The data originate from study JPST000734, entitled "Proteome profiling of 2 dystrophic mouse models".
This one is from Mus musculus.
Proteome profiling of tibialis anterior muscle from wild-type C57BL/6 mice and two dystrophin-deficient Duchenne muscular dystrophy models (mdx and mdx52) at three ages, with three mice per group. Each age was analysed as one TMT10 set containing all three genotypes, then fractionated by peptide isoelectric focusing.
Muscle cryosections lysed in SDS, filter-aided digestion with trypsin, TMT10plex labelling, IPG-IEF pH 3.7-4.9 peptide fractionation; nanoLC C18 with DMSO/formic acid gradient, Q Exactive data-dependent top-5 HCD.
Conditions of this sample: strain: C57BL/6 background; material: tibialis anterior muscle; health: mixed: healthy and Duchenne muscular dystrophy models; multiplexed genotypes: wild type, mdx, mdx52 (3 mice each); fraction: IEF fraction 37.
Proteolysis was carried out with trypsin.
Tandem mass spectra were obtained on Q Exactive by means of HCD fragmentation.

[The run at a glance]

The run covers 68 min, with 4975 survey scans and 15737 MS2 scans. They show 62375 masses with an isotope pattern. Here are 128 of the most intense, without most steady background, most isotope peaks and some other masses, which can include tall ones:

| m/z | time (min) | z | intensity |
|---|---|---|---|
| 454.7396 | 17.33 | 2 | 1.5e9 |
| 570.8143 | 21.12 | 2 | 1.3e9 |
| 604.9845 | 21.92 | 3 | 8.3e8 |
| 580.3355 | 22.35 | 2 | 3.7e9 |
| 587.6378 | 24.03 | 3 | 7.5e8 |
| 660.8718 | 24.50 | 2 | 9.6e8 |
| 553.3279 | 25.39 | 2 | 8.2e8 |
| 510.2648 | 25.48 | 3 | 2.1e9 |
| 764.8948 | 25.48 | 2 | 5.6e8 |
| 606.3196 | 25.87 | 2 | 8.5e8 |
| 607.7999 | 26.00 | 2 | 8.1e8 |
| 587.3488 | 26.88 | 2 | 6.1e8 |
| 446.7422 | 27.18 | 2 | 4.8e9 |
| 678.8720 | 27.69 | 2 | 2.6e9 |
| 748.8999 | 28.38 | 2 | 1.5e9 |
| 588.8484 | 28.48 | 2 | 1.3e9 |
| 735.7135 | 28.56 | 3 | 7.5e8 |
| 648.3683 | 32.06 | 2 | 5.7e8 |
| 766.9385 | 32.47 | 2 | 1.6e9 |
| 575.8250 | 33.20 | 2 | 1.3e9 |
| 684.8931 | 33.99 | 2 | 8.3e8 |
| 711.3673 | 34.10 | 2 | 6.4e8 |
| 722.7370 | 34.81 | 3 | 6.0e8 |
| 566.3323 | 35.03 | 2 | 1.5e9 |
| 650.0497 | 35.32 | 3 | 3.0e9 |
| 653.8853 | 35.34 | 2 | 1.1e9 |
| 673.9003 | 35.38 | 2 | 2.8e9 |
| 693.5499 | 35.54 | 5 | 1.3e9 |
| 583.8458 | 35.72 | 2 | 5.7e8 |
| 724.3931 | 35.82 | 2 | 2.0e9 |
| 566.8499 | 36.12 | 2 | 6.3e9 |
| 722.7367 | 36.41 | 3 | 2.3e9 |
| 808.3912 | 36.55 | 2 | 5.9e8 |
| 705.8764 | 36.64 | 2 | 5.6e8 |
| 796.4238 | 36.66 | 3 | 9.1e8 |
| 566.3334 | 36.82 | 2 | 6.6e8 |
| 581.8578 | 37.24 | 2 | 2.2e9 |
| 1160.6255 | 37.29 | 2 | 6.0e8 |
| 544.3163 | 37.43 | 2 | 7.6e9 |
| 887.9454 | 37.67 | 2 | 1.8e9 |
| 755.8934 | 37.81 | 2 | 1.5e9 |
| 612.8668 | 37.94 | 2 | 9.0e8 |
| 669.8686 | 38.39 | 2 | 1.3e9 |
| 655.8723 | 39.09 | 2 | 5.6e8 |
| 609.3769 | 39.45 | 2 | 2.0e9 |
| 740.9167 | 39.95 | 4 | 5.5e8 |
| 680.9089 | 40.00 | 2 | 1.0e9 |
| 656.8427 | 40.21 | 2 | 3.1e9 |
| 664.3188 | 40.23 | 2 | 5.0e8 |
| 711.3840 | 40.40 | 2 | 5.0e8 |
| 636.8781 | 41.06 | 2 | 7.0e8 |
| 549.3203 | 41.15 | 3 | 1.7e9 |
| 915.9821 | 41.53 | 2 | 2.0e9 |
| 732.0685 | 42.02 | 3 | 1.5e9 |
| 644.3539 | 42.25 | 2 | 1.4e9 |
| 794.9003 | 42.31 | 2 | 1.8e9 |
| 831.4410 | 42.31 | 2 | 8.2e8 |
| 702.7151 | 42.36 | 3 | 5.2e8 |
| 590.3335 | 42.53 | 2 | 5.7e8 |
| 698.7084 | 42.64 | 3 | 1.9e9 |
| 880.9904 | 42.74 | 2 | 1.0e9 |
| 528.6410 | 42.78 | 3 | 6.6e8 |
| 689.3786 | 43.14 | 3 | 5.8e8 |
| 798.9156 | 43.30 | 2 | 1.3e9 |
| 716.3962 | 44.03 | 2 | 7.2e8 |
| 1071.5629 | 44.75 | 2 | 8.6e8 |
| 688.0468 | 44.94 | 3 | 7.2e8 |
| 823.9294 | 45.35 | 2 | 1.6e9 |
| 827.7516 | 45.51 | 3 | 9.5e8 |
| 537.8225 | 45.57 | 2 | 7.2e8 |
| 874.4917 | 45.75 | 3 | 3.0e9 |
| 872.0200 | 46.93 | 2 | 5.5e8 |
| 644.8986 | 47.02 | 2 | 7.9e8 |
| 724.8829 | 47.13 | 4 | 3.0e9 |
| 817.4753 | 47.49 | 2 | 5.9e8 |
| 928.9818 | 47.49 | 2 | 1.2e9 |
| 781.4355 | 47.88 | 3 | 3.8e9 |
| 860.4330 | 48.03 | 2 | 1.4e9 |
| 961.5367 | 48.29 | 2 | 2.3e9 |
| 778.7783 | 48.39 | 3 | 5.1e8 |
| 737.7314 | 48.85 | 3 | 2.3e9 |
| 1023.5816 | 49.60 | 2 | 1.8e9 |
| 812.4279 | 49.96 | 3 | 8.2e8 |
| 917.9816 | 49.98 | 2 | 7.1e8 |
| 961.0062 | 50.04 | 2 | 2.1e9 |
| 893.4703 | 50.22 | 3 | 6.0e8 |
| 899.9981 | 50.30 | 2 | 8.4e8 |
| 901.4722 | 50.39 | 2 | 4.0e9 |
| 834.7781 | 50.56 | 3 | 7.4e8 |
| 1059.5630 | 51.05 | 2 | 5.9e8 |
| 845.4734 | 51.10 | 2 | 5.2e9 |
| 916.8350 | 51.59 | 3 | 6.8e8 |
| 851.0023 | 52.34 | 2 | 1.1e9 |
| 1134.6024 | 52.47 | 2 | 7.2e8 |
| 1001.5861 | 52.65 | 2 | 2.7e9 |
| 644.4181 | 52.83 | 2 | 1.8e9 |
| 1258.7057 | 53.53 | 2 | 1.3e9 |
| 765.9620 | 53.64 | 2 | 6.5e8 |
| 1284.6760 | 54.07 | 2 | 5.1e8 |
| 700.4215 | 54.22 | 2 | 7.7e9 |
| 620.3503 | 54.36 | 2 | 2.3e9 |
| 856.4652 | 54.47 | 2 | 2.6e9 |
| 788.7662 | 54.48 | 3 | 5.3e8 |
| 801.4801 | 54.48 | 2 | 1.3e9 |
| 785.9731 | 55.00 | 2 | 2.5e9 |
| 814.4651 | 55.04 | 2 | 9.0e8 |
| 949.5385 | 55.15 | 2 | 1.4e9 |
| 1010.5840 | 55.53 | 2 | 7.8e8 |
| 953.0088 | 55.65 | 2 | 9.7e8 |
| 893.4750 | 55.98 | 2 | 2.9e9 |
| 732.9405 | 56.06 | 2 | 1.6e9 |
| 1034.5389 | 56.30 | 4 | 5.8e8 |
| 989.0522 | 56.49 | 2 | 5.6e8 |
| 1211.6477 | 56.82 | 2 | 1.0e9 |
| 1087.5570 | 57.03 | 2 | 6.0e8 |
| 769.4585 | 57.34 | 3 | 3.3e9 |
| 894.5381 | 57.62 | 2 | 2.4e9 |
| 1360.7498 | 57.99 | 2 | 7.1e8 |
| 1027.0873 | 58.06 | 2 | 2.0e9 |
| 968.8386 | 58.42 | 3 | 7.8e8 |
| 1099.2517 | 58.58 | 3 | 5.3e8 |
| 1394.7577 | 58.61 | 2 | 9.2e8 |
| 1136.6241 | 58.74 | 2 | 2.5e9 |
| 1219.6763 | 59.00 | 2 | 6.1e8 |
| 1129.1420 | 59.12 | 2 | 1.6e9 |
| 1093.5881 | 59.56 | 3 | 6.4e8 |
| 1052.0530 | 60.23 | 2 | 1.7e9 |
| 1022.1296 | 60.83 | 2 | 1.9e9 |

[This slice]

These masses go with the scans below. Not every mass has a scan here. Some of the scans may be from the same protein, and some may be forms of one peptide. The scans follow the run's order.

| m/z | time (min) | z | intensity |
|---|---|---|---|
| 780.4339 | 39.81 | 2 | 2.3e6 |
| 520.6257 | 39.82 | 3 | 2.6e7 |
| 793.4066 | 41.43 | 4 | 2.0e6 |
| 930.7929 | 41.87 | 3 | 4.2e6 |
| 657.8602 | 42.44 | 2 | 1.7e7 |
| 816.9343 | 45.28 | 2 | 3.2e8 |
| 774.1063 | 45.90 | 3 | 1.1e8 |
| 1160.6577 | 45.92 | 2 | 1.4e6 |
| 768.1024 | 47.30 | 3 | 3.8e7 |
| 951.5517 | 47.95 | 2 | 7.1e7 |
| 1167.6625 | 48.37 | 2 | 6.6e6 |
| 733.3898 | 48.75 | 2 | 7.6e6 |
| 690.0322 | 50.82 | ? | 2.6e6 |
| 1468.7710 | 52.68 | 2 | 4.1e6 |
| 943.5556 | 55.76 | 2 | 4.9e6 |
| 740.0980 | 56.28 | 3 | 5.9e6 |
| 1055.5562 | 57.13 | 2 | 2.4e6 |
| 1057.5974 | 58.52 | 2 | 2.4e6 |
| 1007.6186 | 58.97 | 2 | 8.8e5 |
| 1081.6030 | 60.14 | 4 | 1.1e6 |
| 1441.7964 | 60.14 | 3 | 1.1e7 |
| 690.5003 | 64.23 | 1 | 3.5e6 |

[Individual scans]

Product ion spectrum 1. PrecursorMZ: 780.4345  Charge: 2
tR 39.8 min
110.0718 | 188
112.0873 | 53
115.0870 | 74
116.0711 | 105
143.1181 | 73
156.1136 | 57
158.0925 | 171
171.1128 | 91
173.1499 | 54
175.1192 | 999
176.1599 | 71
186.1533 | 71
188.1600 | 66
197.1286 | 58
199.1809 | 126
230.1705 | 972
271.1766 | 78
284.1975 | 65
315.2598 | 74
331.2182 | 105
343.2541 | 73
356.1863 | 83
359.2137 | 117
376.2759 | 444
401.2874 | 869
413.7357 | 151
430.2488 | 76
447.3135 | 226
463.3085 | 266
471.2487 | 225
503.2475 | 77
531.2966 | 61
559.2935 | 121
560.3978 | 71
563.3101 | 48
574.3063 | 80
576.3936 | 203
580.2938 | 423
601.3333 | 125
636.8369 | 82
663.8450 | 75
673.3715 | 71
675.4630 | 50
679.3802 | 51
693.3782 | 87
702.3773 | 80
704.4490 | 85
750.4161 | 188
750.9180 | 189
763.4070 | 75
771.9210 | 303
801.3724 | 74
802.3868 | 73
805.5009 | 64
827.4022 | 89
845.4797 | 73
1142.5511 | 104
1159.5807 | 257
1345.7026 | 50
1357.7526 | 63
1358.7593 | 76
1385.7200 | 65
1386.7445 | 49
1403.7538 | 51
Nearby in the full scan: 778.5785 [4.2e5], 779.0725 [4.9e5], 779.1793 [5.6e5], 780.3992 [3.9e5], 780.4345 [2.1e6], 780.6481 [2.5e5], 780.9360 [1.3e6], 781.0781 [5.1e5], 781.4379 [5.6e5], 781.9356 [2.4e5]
Putative peptide: (+229.16)-EAEREVTDLLR (almost certain, 99%)
Source protein: Laminin subunit gamma-1 (Lamc1, P02468)
Fragment matches: imm R-NH3 (112.09); y1-NH3 (158.09); y1 (175.12); cleaved tag (230.17); y2-NH3 (271.18); a1 (331.22); b1 (359.21); y3 (401.29); b2 (430.25); a3 (531.30); b3 (559.29); b8 2+ (580.29); y10 2+ (601.33); b9 2+ (636.84); b10 2+ (693.38); precursor-NH3 2+ (771.92); y7 (845.48); b8-NH3 (1142.55); b8 (1159.58)

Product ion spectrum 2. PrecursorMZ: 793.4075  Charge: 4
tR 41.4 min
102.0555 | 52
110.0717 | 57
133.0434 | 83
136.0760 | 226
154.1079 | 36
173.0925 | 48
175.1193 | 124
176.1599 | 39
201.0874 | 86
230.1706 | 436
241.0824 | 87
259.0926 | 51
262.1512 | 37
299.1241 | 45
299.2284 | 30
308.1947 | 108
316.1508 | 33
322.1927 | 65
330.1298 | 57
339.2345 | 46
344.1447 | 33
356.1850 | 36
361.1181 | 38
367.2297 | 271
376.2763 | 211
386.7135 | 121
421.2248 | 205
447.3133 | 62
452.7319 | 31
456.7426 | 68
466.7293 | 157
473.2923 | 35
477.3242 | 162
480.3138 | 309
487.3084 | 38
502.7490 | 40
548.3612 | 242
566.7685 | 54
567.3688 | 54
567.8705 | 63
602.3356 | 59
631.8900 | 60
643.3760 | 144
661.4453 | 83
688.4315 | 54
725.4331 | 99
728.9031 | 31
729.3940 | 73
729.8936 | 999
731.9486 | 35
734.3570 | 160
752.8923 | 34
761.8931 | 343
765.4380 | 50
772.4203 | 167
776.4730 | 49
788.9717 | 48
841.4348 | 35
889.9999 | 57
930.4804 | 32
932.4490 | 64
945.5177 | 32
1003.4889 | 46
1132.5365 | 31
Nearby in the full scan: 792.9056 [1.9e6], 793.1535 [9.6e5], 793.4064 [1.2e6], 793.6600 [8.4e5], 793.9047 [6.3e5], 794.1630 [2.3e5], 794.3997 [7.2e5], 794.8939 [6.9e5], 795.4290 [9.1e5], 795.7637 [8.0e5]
Putative peptide: (+229.16)-HLYEC(+57.02)AEEESDNSLEK(+229.16)DIATK(+229.16) as its M+2 isotope (almost certain, 99%)
Source protein: GATOR2 complex protein MIOS (Mios, Q8VE19)
Fragment matches: imm E (102.06); imm H (110.07); imm C(cam) (133.04); imm Y (136.08); AT internal (173.09); AE internal (201.09); cleaved tag (230.17); EE-H2O internal (241.08); EE internal (259.09); b3 2+ (322.19); AEE internal (330.13); a1 (339.23); EC(+57.02)A internal (361.12); b1 (367.23); y1 (376.28); b4 2+ (386.71); b5 2+ (466.73); K(+229.16)D internal (473.29); y2 (477.32); b2 (480.31); EK(+229.16) internal (487.31); y3 (548.36); b7 2+ (566.77); y6 2+ (567.37); y6 2+ iso1 (567.87); EK(+229.16)D internal (602.34); y7 2+ (631.89); b3 (643.38); y4 (661.45); y8 2+ (688.43); y9 2+ (731.95); b4 (772.42); y5 (776.47); y10 2+ (788.97); y12 2+ (890.00); b5 (932.45); y13-H2O 2+ (945.52); b6 (1003.49); b7 (1132.54)

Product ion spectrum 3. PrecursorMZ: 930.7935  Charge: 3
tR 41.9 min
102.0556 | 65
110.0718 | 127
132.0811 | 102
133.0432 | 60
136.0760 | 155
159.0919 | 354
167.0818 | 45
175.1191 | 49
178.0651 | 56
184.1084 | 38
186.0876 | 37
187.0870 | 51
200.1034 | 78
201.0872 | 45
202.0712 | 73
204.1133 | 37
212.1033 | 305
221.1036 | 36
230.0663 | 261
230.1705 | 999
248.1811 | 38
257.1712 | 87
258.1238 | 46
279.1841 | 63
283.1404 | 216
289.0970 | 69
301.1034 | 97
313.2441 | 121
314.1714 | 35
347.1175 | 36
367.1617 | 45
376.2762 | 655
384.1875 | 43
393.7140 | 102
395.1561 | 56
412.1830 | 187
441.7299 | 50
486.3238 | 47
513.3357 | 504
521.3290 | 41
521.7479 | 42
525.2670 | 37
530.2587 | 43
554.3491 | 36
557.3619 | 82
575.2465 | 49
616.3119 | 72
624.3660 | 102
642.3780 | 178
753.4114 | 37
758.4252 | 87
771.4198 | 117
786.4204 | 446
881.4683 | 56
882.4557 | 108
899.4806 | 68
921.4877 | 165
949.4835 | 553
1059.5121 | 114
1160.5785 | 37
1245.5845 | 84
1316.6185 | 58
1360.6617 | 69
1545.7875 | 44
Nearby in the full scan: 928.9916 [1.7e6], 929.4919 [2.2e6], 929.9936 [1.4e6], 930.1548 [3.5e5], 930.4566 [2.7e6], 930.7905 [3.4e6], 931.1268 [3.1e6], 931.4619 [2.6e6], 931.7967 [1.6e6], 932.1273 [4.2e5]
Putative peptide: (+229.16)-EAQK(+100.02)YPNAELAWC(+57.02)QEEHK(+229.16) as its M+1 isotope (highly likely, 90%)
Source protein: 2-oxoglutarate dehydrogenase complex component E1 (Ogdh, Q60597)
Fragment matches: imm E (102.06); imm H (110.07); imm C(cam) (133.04); imm Y (136.08); imm W (159.09); PN-CO internal (184.11); NA internal (186.09); AQ internal (200.10); AE internal (201.09); PN internal (212.10); cleaved tag (230.17); y2 2+ (257.17); AW internal (258.12); PNA internal (283.14); C(+57.02)Q internal (289.10); AEL internal (314.17); WC(+57.02) internal (347.12); y1 (376.28); b4 2+ (393.71); PNAE internal (412.18); y5-NH3 2+ (441.73); y2 (513.34); y6-NH3 2+ (521.75); PNAEL internal (525.27); y6 2+ (530.26); b8 2+ (616.31); y3-H2O (624.37); y3 (642.38); y4-H2O (753.41); a4 (758.43); y4 (771.42); b4 (786.42); y5-H2O (881.47); y5-NH3 (882.46); y5 (899.48); a5 (921.49); b5 (949.48); y6 (1059.51); b7 (1160.58); y7 (1245.58); y8 (1316.62); b9 (1360.66)

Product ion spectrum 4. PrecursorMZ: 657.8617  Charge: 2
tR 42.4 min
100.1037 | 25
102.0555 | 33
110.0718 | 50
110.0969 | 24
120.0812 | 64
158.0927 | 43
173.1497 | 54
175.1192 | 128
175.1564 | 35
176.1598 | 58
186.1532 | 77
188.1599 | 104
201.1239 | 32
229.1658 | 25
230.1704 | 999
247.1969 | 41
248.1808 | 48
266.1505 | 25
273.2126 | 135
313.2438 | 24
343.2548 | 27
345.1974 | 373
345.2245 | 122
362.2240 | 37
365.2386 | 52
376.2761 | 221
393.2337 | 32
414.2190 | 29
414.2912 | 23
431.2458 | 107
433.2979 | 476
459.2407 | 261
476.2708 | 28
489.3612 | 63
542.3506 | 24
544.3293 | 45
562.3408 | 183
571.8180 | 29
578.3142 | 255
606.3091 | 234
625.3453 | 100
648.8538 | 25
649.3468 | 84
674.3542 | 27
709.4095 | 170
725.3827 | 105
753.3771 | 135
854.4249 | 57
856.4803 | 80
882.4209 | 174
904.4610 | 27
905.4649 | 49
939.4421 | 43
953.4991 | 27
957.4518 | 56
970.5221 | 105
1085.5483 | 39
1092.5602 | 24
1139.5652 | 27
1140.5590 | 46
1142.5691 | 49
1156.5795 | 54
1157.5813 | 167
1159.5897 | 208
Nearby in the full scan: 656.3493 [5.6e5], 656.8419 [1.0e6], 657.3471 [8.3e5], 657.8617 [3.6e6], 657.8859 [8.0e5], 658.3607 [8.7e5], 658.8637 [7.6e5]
Putative peptide: (+229.16)-DNFFEGK(+229.16) (almost certain, 99%)
Source protein: Glycogen phosphorylase, muscle form (Pygm, Q9WUB3) (or a close relative)
Fragment matches: imm E (102.06); imm F (120.08); cleaved tag (230.17); b1 (345.20); y1 (376.28); a2 (431.25); y2 (433.30); b2 (459.24); y3-H2O (544.33); y3 (562.34); a3 (578.31); b3 (606.31); precursor-H2O 2+ (648.85); precursor-NH3 2+ (649.35); y4 (709.41); a4 (725.38); b4 (753.38); a5 (854.42); y5 (856.48); b5 (882.42); b6 (939.44); y6-NH3 (953.50); y6 (970.52)

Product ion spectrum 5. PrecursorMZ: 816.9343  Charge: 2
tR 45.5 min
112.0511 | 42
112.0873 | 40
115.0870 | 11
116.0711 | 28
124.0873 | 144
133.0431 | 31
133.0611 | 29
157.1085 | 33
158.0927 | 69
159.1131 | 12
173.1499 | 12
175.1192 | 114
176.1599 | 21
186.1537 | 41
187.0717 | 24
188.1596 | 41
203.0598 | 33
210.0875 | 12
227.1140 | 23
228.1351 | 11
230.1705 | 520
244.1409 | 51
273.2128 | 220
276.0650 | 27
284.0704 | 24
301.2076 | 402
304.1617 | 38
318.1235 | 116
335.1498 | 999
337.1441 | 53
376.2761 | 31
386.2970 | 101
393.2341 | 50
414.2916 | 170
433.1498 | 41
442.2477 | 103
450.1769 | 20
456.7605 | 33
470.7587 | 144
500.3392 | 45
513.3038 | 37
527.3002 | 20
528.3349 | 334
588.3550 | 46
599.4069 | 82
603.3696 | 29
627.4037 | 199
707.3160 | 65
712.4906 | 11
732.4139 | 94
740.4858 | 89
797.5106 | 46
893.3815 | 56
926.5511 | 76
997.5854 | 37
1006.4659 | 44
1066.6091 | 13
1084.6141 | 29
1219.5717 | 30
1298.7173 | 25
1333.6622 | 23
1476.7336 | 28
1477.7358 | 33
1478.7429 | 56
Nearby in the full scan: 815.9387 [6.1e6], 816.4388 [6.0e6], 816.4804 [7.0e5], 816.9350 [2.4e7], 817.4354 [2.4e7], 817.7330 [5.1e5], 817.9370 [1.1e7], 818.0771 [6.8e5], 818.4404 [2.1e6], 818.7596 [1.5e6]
Putative peptide: (+229.16)-AINVLGEASVDC(+57.02)R (almost certain, 99%)
Source protein: Myosin-binding protein H (Mybph, P70402)
Fragment matches: imm R-NH3 (112.09); imm C(cam) (133.04); y1-H2O (157.11); y1-NH3 (158.09); y1 (175.12); GE internal (187.07); IN internal (228.14); cleaved tag (230.17); a1 (273.21); DC(+57.02) internal (276.07); b1 (301.21); y2-NH3 (318.12); y2 (335.15); a2 (386.30); b2 (414.29); y3-NH3 (433.15); y3 (450.18); a3 (500.34); b3 (528.33); a4 (599.41); b4 (627.40); y6 (707.32); a5 (712.49); b5 (740.49); b6 (797.51); y8 (893.38); b7 (926.55); b8 (997.59); y9 (1006.47); b9-H2O (1066.61); b9 (1084.61); y11 (1219.57); b11 (1298.72)

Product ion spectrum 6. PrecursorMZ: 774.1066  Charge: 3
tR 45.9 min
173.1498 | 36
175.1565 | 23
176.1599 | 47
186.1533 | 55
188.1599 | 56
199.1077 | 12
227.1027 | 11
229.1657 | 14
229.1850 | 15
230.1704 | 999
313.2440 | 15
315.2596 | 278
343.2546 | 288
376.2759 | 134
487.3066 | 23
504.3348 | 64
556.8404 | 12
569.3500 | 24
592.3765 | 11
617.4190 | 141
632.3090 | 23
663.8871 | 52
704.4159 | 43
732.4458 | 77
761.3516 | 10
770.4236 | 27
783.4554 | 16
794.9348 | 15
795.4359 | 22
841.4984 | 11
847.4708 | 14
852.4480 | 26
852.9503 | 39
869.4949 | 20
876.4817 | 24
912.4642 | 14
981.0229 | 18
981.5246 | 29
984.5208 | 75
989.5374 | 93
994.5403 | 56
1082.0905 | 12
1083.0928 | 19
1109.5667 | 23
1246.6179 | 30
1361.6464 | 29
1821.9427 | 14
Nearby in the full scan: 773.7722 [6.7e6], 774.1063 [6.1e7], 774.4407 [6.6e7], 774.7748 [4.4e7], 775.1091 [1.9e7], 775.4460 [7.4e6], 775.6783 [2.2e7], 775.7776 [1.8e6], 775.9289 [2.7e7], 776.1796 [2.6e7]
Putative peptide: (+229.16)-IPEGEK(+229.16)VDFDDIQK(+229.16) (almost certain, 99%)
Source protein: Troponin T, fast skeletal muscle (Tnnt3, Q9QZ47)
Fragment matches: PE-CO internal (199.11); PE internal (227.10); cleaved tag (230.17); a1 (315.26); b1 (343.25); y1 (376.28); y2-NH3 (487.31); y2 (504.33); b6 2+ (556.84); b3 (569.35); y3 (617.42); b8 2+ (663.89); y4 (732.45); PEGEK(+229.16) internal (770.42); y9 2+ (783.46); b10 2+ (794.93); b10 2+ iso1 (795.44); y5 (847.47); b11 2+ (852.45); b11 2+ iso1 (852.95); PEGEK(+229.16)V internal (869.49); y11 2+ (876.48); y13-NH3 2+ (981.02); y13-NH3 2+ iso1 (981.52); y13 2+ (989.54); y6 (994.54); y7 (1109.57)

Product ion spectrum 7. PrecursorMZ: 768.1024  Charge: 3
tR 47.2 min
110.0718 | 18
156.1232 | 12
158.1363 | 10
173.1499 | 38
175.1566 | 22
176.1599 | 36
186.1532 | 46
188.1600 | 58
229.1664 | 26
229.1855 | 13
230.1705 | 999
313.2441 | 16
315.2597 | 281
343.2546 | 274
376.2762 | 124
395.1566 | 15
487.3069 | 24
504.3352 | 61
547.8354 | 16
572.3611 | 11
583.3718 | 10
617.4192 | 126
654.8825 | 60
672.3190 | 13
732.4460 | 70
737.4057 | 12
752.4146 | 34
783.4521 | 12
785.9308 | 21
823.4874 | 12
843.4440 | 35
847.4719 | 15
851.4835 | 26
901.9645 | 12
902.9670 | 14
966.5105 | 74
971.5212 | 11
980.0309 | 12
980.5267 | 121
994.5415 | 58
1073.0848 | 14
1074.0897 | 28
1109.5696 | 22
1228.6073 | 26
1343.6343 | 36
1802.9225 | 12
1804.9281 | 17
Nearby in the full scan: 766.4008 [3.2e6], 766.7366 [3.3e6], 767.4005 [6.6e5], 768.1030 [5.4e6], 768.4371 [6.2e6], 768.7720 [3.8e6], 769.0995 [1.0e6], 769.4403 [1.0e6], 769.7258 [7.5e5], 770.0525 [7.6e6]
Putative peptide: (+229.16)-IPE(-18.01)GEK(+229.16)VDFDDIQK(+229.16) (about even, 45%) / (+229.16)-IPEGE(-18.01)K(+229.16)VDFDDIQK(+229.16) (about even, 45%)
Source protein: Troponin T, fast skeletal muscle (Tnnt3, Q9QZ47)
Fragment matches for the leading candidate: cleaved tag (230.17); a1 (315.26); b1 (343.25); y1 (376.28); PE(-18.01)GE internal (395.16); y2-NH3 (487.31); y2 (504.34); b6 2+ (547.84); K(+229.16)VD internal (572.36); y3 (617.42); b8 2+ (654.88); y4 (732.45); b5 (737.41); PE(-18.01)GEK(+229.16) internal (752.41); y9 2+ (783.45); b10 2+ (785.93); b11 2+ (843.44); y5 (847.47); PE(-18.01)GEK(+229.16)V internal (851.48); y13-H2O 2+ (971.52); y13 2+ (980.53); y6 (994.54); y7 (1109.57)

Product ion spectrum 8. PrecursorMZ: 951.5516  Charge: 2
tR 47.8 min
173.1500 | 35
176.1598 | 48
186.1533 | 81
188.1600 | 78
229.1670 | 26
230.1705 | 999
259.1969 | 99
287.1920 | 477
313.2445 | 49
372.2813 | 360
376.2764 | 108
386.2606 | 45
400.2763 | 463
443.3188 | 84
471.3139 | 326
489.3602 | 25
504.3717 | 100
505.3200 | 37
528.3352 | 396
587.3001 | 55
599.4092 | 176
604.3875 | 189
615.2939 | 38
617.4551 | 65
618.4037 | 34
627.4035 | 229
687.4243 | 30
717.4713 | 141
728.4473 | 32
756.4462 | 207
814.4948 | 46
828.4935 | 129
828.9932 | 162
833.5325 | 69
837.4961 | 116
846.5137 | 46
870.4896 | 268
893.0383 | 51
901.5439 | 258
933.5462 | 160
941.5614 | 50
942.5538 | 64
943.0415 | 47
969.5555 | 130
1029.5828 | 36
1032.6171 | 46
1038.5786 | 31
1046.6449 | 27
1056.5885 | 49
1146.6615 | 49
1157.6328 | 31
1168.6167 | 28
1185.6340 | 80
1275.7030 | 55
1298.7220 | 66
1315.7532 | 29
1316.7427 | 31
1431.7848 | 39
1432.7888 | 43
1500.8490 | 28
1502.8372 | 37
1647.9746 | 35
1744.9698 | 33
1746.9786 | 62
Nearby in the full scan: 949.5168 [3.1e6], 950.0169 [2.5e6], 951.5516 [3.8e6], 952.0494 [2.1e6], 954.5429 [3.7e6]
Putative peptide: (+229.16)-GLAGVENVSELK(+100.02)K(+229.16) (highly likely, 90%)
Source protein: Glycogen phosphorylase, muscle form (Pygm, Q9WUB3)
Fragment matches: cleaved tag (230.17); a1 (259.20); b1 (287.19); a2 (372.28); y1 (376.28); b2 (400.28); a3 (443.32); b3 (471.31); b4 (528.34); a5 (599.41); y2 (604.39); b5 (627.40); y3 (717.47); a6 (728.45); b6 (756.45); y4 (846.51); b7 (870.49); y5 (933.55); a8 (941.56); precursor-H2O 2+ (942.55); precursor-NH3 2+ (943.04); b8 (969.56); y6 (1032.62); b9-H2O (1038.58); b9 (1056.59); y7 (1146.66); a10 (1157.63); b10-NH3 (1168.62); b10 (1185.63); y8 (1275.70); b11 (1298.72); y10 (1431.78); y10 iso1 (1432.79); y11 (1502.84)

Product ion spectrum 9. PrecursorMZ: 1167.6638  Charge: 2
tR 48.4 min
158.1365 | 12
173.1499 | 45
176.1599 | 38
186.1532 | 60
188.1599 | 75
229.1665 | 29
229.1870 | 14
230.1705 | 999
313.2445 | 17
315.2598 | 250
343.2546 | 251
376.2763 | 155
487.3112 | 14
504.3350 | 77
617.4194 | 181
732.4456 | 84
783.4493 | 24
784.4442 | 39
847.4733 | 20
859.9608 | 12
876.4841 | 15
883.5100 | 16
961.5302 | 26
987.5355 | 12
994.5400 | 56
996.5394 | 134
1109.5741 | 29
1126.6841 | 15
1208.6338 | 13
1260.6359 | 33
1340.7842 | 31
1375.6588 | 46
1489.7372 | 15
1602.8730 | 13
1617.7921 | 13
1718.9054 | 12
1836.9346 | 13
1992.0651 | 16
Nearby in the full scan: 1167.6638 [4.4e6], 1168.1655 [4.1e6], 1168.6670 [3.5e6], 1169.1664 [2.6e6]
Against scan 6, the neutral mass is about 14.02 Da heavier. Recurring here: that scan's y2, y3, y4, y5, y6, y7, y9 2+ and y11 2+. Moved by the same mass, divided by the ion's charge: scan 6's y13 2+ to 996.54.
Putative peptide: (+229.16)-IPE(+14.02)GEK(+229.16)VDFDDIQK(+229.16) (more likely than not, 75%) / (+229.16)-IPEGE(+14.02)K(+229.16)VDFDDIQK(+229.16) (less likely, 10%)
Source protein: Troponin T, fast skeletal muscle (Tnnt3, Q9QZ47)
Fragment matches for the leading candidate: cleaved tag (230.17); a1 (315.26); b1 (343.25); y1 (376.28); y2-NH3 (487.31); y2 (504.34); y3 (617.42); y4 (732.45); y9 2+ (783.45); PE(+14.02)GEK(+229.16) internal (784.44); y5 (847.47); y11 2+ (876.48); PE(+14.02)GEK(+229.16)V internal (883.51); y13-H2O 2+ (987.54); y6 (994.54); y13 2+ (996.54); y7 (1109.57); b6 (1126.68); y8 (1208.63); b8 (1340.78); b10 (1602.87); y13 (1992.07)

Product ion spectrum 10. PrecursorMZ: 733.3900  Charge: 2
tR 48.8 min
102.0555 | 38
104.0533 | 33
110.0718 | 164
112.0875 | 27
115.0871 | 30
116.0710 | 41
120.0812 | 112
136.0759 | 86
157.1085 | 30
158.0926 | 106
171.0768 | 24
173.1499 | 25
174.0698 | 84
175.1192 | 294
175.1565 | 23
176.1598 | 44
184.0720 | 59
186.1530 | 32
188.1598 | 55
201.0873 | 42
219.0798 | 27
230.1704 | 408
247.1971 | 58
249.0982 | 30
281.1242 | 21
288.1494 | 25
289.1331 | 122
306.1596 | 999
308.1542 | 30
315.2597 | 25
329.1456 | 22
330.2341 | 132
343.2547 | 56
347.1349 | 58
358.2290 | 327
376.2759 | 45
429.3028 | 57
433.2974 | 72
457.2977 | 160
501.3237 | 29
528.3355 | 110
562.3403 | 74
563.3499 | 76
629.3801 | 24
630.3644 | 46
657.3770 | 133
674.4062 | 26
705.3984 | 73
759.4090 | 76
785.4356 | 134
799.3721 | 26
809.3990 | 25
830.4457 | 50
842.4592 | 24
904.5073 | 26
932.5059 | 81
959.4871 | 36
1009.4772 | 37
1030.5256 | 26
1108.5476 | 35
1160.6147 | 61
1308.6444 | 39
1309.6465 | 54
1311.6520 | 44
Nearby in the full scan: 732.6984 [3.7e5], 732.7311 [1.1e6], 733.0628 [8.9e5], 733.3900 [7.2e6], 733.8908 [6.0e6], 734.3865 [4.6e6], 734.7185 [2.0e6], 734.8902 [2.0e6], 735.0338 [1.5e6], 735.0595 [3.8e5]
Putative peptide: (+229.16)-QVAEQFLN(+0.98)MR (almost certain, 99%)
Source protein: Cytochrome b-c1 complex subunit 2, mitochondrial (Uqcrc2, Q9DB77)
Fragment matches: imm E (102.06); imm M (104.05); imm R-NH3 (112.09); imm F (120.08); y1-H2O (157.11); y1-NH3 (158.09); y1 (175.12); AE internal (201.09); cleaved tag (230.17); y2-H2O (288.15); y2-NH3 (289.13); y2 (306.16); AEQ internal (329.15); a1 (330.23); b1 (358.23); a2 (429.30); b2 (457.30); b3 (528.34); a4 (629.38); b4 (657.38); b5 (785.44); y6 (809.40); a6 (904.51); b6 (932.51); y8 (1009.48); y9 (1108.55); b8 (1160.61)

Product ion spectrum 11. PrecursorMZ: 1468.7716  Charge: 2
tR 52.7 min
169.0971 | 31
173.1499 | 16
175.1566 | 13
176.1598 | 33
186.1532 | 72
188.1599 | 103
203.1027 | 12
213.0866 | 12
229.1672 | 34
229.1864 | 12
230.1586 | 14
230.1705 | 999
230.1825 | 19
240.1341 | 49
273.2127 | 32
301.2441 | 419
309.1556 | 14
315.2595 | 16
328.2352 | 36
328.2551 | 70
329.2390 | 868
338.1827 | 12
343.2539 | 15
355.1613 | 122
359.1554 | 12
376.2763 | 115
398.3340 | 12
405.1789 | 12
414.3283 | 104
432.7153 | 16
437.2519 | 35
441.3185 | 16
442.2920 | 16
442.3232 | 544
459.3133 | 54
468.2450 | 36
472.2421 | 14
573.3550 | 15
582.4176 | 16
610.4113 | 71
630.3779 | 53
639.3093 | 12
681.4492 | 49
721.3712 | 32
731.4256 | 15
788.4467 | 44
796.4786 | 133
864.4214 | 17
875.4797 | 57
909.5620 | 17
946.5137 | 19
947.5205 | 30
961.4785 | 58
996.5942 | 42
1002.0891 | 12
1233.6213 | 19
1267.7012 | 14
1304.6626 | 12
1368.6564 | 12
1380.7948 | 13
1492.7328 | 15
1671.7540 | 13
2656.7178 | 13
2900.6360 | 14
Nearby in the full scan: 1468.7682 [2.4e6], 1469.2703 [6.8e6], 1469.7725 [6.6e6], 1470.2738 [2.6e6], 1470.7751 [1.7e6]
Putative peptide: (+229.16)-VIPAADLSE(+14.02)QISTAGTEASGTGNM(+15.99)K(+229.16) (about even, 40%)
Source protein: Glycogen phosphorylase, muscle form (Pygm, Q9WUB3), if the peptide is right
Fragment matches: PA internal (169.10); cleaved tag (230.17); PAA internal (240.13); a1 (301.24); b1 (329.24); PAAD internal (355.16); SE(+14.02)Q internal (359.16); y1 (376.28); a2 (414.33); b2 (442.32); y2-CH4SO (459.31); PAADL internal (468.25); LSE(+14.02)Q internal (472.24); y3-CH4SO (573.36); a4 (582.42); b4 (610.41); y4-CH4SO (630.38); b5 (681.45); y5-CH4SO (731.43); y6-CH4SO (788.45); b6 (796.48); y7-CH4SO (875.48); b7 (909.56); y8-CH4SO (946.51); b8 (996.59); y11-CH4SO (1233.62); b10 (1267.70); y24 2+ (1304.66); y12 (1368.66); b11 (1380.79)

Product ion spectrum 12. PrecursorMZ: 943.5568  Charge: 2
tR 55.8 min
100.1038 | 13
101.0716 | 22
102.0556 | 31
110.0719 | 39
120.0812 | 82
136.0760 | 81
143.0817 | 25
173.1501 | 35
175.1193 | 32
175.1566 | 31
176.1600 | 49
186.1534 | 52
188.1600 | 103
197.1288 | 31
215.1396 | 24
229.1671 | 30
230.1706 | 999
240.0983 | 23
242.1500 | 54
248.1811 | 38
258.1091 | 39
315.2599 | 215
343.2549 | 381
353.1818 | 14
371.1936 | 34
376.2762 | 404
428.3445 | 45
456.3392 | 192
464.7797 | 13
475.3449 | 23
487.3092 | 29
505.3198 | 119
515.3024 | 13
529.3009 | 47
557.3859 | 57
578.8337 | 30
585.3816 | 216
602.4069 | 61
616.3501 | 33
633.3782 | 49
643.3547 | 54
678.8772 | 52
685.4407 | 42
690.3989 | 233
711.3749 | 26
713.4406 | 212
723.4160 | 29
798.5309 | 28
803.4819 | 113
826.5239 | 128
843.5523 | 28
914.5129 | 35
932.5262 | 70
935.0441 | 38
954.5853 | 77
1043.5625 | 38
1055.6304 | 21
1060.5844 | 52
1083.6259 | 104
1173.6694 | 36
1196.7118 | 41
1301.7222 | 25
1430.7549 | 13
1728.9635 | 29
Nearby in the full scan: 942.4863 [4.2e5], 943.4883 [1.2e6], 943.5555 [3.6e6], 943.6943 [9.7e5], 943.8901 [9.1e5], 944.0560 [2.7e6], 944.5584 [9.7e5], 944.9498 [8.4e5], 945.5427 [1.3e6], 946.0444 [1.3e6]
Putative peptide: (+229.16)-LLEQLQEIGQEK(+229.16) (almost certain, 99%)
Source protein: GRIP1-associated protein 1 (Gripap1, Q8VD04)
Fragment matches: imm Q (101.07); imm E (102.06); cleaved tag (230.17); EQ-H2O internal (240.10); QL internal (242.15); EQ internal (258.11); a1 (315.26); b1 (343.25); LEQ-H2O internal (353.18); LEQ internal (371.19); y1 (376.28); a2 (428.34); b2 (456.34); y2-H2O (487.31); y2 (505.32); a3 (557.39); b3 (585.38); y3-NH3 (616.35); y3 (633.38); a4 (685.44); y4 (690.40); b4 (713.44); a5 (798.53); y5 (803.48); b5 (826.52); y6-H2O (914.51); y6 (932.53); precursor-NH3 2+ (935.04); b6 (954.59); y7-NH3 (1043.56); a7 (1055.63); y7 (1060.58); b7 (1083.63); y8 (1173.67); b8 (1196.71); y9 (1301.72)

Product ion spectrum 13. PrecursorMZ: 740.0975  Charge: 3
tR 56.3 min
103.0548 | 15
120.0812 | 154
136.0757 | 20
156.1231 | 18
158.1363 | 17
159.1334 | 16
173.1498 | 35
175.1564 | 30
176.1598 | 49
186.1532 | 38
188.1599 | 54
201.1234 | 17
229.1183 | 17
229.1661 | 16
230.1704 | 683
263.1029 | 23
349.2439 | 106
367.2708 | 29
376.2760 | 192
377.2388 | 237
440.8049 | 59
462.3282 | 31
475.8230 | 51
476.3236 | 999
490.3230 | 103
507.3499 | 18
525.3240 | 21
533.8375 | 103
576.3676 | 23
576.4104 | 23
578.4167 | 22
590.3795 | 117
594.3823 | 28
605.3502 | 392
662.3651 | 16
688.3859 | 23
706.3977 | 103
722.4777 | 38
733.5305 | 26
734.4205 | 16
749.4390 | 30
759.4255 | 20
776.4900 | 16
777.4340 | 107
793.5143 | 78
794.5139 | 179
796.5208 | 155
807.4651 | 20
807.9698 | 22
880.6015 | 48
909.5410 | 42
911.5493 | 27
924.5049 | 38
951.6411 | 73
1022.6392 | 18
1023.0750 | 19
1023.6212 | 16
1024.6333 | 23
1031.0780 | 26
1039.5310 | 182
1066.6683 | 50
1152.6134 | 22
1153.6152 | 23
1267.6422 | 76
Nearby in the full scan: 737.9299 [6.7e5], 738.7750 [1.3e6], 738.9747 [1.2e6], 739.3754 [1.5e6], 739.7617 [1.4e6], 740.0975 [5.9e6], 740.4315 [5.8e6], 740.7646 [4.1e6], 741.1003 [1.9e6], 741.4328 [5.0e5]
Putative peptide: (+229.16)-FLDTAFDLDAFK(+229.16)K(+229.16) (almost certain, 99%)
Source protein: 2-oxoglutarate dehydrogenase complex component E1 (Ogdh, Q60597)
Fragment matches: imm F (120.08); LD-CO internal (201.12); LD internal (229.12); cleaved tag (230.17); FD internal (263.10); a1 (349.24); y2 2+ (367.27); y1 (376.28); b1 (377.24); y3 2+ (440.80); a2 (462.33); y4 2+ (476.32); b2 (490.32); y5-NH3 2+ (525.32); y5 2+ (533.84); AFK(+229.16) internal (576.37); y6 2+ (590.38); b3 (605.35); b4-H2O (688.39); b4 (706.40); y2 (733.53); precursor-NH3 3+ (734.42); a5 (749.44); b5-H2O (759.43); b5 (777.43); y10 2+ (807.47); y10 2+ iso1 (807.97); y3 (880.60); b6 (924.50); y4 (951.64); b7 (1039.53); y5 (1066.67); b8 (1152.61); b8 iso1 (1153.62); b9 (1267.64)

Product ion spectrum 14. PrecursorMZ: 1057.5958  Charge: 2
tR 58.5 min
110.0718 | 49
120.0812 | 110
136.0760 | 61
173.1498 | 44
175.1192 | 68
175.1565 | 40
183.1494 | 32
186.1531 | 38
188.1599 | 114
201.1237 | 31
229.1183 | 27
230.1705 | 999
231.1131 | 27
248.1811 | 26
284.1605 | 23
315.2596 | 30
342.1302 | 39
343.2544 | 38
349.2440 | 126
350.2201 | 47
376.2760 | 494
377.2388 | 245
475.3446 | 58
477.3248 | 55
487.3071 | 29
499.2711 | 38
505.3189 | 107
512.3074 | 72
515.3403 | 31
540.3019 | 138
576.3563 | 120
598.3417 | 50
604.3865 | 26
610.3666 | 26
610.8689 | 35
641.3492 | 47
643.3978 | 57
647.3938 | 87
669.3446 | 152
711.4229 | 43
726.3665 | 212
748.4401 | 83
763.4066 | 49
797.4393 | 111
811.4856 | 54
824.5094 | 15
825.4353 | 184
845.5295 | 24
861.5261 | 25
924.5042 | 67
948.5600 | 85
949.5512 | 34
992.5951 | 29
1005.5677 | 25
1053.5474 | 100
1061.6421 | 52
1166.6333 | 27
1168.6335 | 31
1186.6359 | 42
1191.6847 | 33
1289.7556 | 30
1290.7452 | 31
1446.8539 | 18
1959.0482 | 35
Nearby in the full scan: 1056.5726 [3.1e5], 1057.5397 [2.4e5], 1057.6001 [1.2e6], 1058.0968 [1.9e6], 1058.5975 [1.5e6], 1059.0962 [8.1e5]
Putative peptide: (+229.16)-FYEGVVELSLTAAEK(+229.16) (almost certain, 99%)
Source protein: Nuclear pore complex protein Nup155 (Nup155, Q99P88)
Fragment matches: imm F (120.08); imm Y (136.08); LS internal (201.12); VE internal (229.12); cleaved tag (230.17); a1 (349.24); y1 (376.28); b1 (377.24); y2-H2O (487.31); y2 (505.32); a2 (512.31); b2 (540.30); y3 (576.36); a3 (641.35); y4 (647.39); b3 (669.34); b4 (726.37); y5 (748.44); a5 (797.44); b5 (825.44); y6 (861.53); b6 (924.50); y7 (948.56); b7 (1053.55); y8 (1061.64); b8 (1166.63); y10 (1289.76)

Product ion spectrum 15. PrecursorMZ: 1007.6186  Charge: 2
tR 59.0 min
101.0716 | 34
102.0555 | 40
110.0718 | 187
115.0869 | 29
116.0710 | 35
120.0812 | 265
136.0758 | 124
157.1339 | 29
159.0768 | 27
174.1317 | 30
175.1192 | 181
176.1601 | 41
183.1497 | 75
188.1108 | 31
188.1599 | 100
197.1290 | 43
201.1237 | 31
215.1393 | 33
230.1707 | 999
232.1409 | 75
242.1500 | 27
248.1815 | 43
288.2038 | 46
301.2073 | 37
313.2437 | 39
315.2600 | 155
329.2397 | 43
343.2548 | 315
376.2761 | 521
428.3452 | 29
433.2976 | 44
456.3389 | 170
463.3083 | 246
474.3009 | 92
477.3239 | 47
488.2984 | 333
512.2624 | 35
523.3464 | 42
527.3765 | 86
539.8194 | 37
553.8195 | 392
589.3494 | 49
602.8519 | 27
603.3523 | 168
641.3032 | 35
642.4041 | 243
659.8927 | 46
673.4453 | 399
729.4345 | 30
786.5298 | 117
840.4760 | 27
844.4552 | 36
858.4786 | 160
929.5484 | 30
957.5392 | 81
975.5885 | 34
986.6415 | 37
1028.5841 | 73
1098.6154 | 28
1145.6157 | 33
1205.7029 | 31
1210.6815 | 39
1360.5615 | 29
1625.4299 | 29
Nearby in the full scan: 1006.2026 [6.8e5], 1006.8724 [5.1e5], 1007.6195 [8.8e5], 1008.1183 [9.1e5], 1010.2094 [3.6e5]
Putative peptide: (+229.16)-LLADSEVASILPISK(+229.16) (almost certain, 99%)
Source protein: Golgi-associated kinase 1B (Gask1b, Q3UPI1)
Fragment matches: imm E (102.06); cleaved tag (230.17); a1 (315.26); b1 (343.25); y1 (376.28); a2 (428.35); b2 (456.34); y2 (463.31); b3 (527.38); b4 (642.40); y4 (673.45); b5 (729.43); y5 (786.53); b6 (858.48); a7 (929.55); b7 (957.54); y7 (986.64); b8 (1028.58); b10-H2O (1210.68)

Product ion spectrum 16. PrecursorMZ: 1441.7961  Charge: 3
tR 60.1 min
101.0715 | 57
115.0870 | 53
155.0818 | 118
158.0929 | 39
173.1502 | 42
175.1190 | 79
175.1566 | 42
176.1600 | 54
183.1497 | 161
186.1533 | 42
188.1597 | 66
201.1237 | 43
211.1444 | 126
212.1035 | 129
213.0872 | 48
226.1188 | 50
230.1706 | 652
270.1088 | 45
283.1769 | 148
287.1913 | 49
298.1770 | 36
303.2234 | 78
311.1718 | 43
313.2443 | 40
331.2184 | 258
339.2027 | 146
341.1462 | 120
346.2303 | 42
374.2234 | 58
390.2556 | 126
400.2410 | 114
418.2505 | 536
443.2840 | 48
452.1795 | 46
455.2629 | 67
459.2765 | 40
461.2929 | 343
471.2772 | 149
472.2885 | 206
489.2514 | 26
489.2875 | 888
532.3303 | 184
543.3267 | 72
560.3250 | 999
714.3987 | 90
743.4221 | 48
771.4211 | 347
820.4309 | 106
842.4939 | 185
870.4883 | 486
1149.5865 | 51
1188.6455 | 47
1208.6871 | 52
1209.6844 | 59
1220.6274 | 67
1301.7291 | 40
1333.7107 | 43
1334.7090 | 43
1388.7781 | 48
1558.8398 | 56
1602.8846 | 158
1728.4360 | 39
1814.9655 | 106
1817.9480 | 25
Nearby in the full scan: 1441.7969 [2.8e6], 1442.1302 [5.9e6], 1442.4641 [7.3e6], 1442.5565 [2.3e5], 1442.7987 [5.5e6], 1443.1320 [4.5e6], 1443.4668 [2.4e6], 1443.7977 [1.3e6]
Putative peptide: (+229.16)-TSAAPGGVPLQPQDLEFTK(+229.16)LPN(+0.98)GLVIASLENYAPLSR (highly likely, 90%)
Source protein: Cytochrome b-c1 complex subunit 2, mitochondrial (Uqcrc2, Q9DB77)
Fragment matches: imm Q (101.07); PG internal (155.08); y1-NH3 (158.09); y1 (175.12); PL-CO internal (183.15); SL internal (201.12); PL internal (211.14); PGG internal (212.10); PN(+0.98) internal (213.09); QP internal (226.12); cleaved tag (230.17); PN(+0.98)G internal (270.11); PLS internal (298.18); a1 (303.22); PGGV internal (311.17); b1 (331.22); PLQ internal (339.20); PQD internal (341.15); a2 (390.26); b2-H2O (400.24); b2 (418.25); y4-NH3 (455.26); a3 (461.29); b3-H2O (471.28); y4 (472.29); b3 (489.29); a4 (532.33); y5 (543.33); b4 (560.33); b6 (714.40); a7 (743.42); b7 (771.42); y7 (820.43); a8 (842.49); b8 (870.49); y10 (1149.59); b11 (1208.69); b11 iso1 (1209.68); y11 (1220.63); y12 (1333.71); y12 iso1 (1334.71); y15 (1602.88); y17 (1814.97)

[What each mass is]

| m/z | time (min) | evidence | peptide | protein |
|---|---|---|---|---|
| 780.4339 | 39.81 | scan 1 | (+229.16)-EAEREVTDLLR | Lamc1 |
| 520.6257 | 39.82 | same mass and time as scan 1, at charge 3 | (+229.16)-EAEREVTDLLR | Lamc1 |
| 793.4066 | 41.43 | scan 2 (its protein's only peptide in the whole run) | (+229.16)-HLYEC(+57.02)AEEESDNSLEK(+229.16)DIATK(+229.16) as its M+2 isotope | Mios (rests on one peptide) |
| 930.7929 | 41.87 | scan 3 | (+229.16)-EAQK(+100.02)YPNAELAWC(+57.02)QEEHK(+229.16) as its M+1 isotope | Ogdh |
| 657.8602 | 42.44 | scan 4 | (+229.16)-DNFFEGK(+229.16) | Pygm (or a close relative) |
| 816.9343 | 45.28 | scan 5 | (+229.16)-AINVLGEASVDC(+57.02)R | Mybph |
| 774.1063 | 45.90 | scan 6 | (+229.16)-IPEGEK(+229.16)VDFDDIQK(+229.16) | Tnnt3 |
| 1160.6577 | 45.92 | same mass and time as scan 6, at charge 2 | (+229.16)-IPEGEK(+229.16)VDFDDIQK(+229.16) | Tnnt3 |
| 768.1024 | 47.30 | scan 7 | (+229.16)-IPE(-18.01)GEK(+229.16)VDFDDIQK(+229.16) (site uncertain) | Tnnt3 |
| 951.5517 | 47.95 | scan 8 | (+229.16)-GLAGVENVSELK(+100.02)K(+229.16) | Pygm |
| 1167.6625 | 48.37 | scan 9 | (+229.16)-IPE(+14.02)GEK(+229.16)VDFDDIQK(+229.16) (site uncertain) | Tnnt3 |
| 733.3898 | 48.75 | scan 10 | (+229.16)-QVAEQFLN(+0.98)MR | Uqcrc2 |
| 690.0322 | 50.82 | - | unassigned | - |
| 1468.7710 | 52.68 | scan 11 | (+229.16)-VIPAADLSE(+14.02)QISTAGTEASGTGNM(+15.99)K(+229.16) (only a guess) | Pygm, if the peptide is right |
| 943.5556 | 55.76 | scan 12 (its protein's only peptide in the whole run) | (+229.16)-LLEQLQEIGQEK(+229.16) | Gripap1 (rests on one peptide) |
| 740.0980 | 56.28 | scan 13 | (+229.16)-FLDTAFDLDAFK(+229.16)K(+229.16) | Ogdh |
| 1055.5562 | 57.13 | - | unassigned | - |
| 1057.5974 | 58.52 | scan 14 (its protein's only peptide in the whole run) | (+229.16)-FYEGVVELSLTAAEK(+229.16) | Nup155 (rests on one peptide) |
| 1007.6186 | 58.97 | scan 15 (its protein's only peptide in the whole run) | (+229.16)-LLADSEVASILPISK(+229.16) | Gask1b (rests on one peptide) |
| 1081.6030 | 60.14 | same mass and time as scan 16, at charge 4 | (+229.16)-TSAAPGGVPLQPQDLEFTK(+229.16)LPN(+0.98)GLVIASLENYAPLSR | Uqcrc2 |
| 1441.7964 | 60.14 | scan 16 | (+229.16)-TSAAPGGVPLQPQDLEFTK(+229.16)LPN(+0.98)GLVIASLENYAPLSR | Uqcrc2 |
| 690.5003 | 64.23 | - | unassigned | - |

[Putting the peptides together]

- Scans 3 and 13: 2 peptides of 2-oxoglutarate dehydrogenase complex component E1 (Ogdh, Q60597). These scans cover residues 944-961 and 1009-1021 of its 1023 residues.
- Scans 4 and 8: 2 peptides of Glycogen phosphorylase, muscle form (Pygm, Q9WUB3). These scans cover residues 18-30 and 284-290 of its 842 residues. 1 of the peptides could also come from a close relative. Scan 11 may belong here too.
- Scans 10 and 16: 2 peptides of Cytochrome b-c1 complex subunit 2, mitochondrial (Uqcrc2, Q9DB77). These scans cover residues 24-60 and 232-241 of its 453 residues.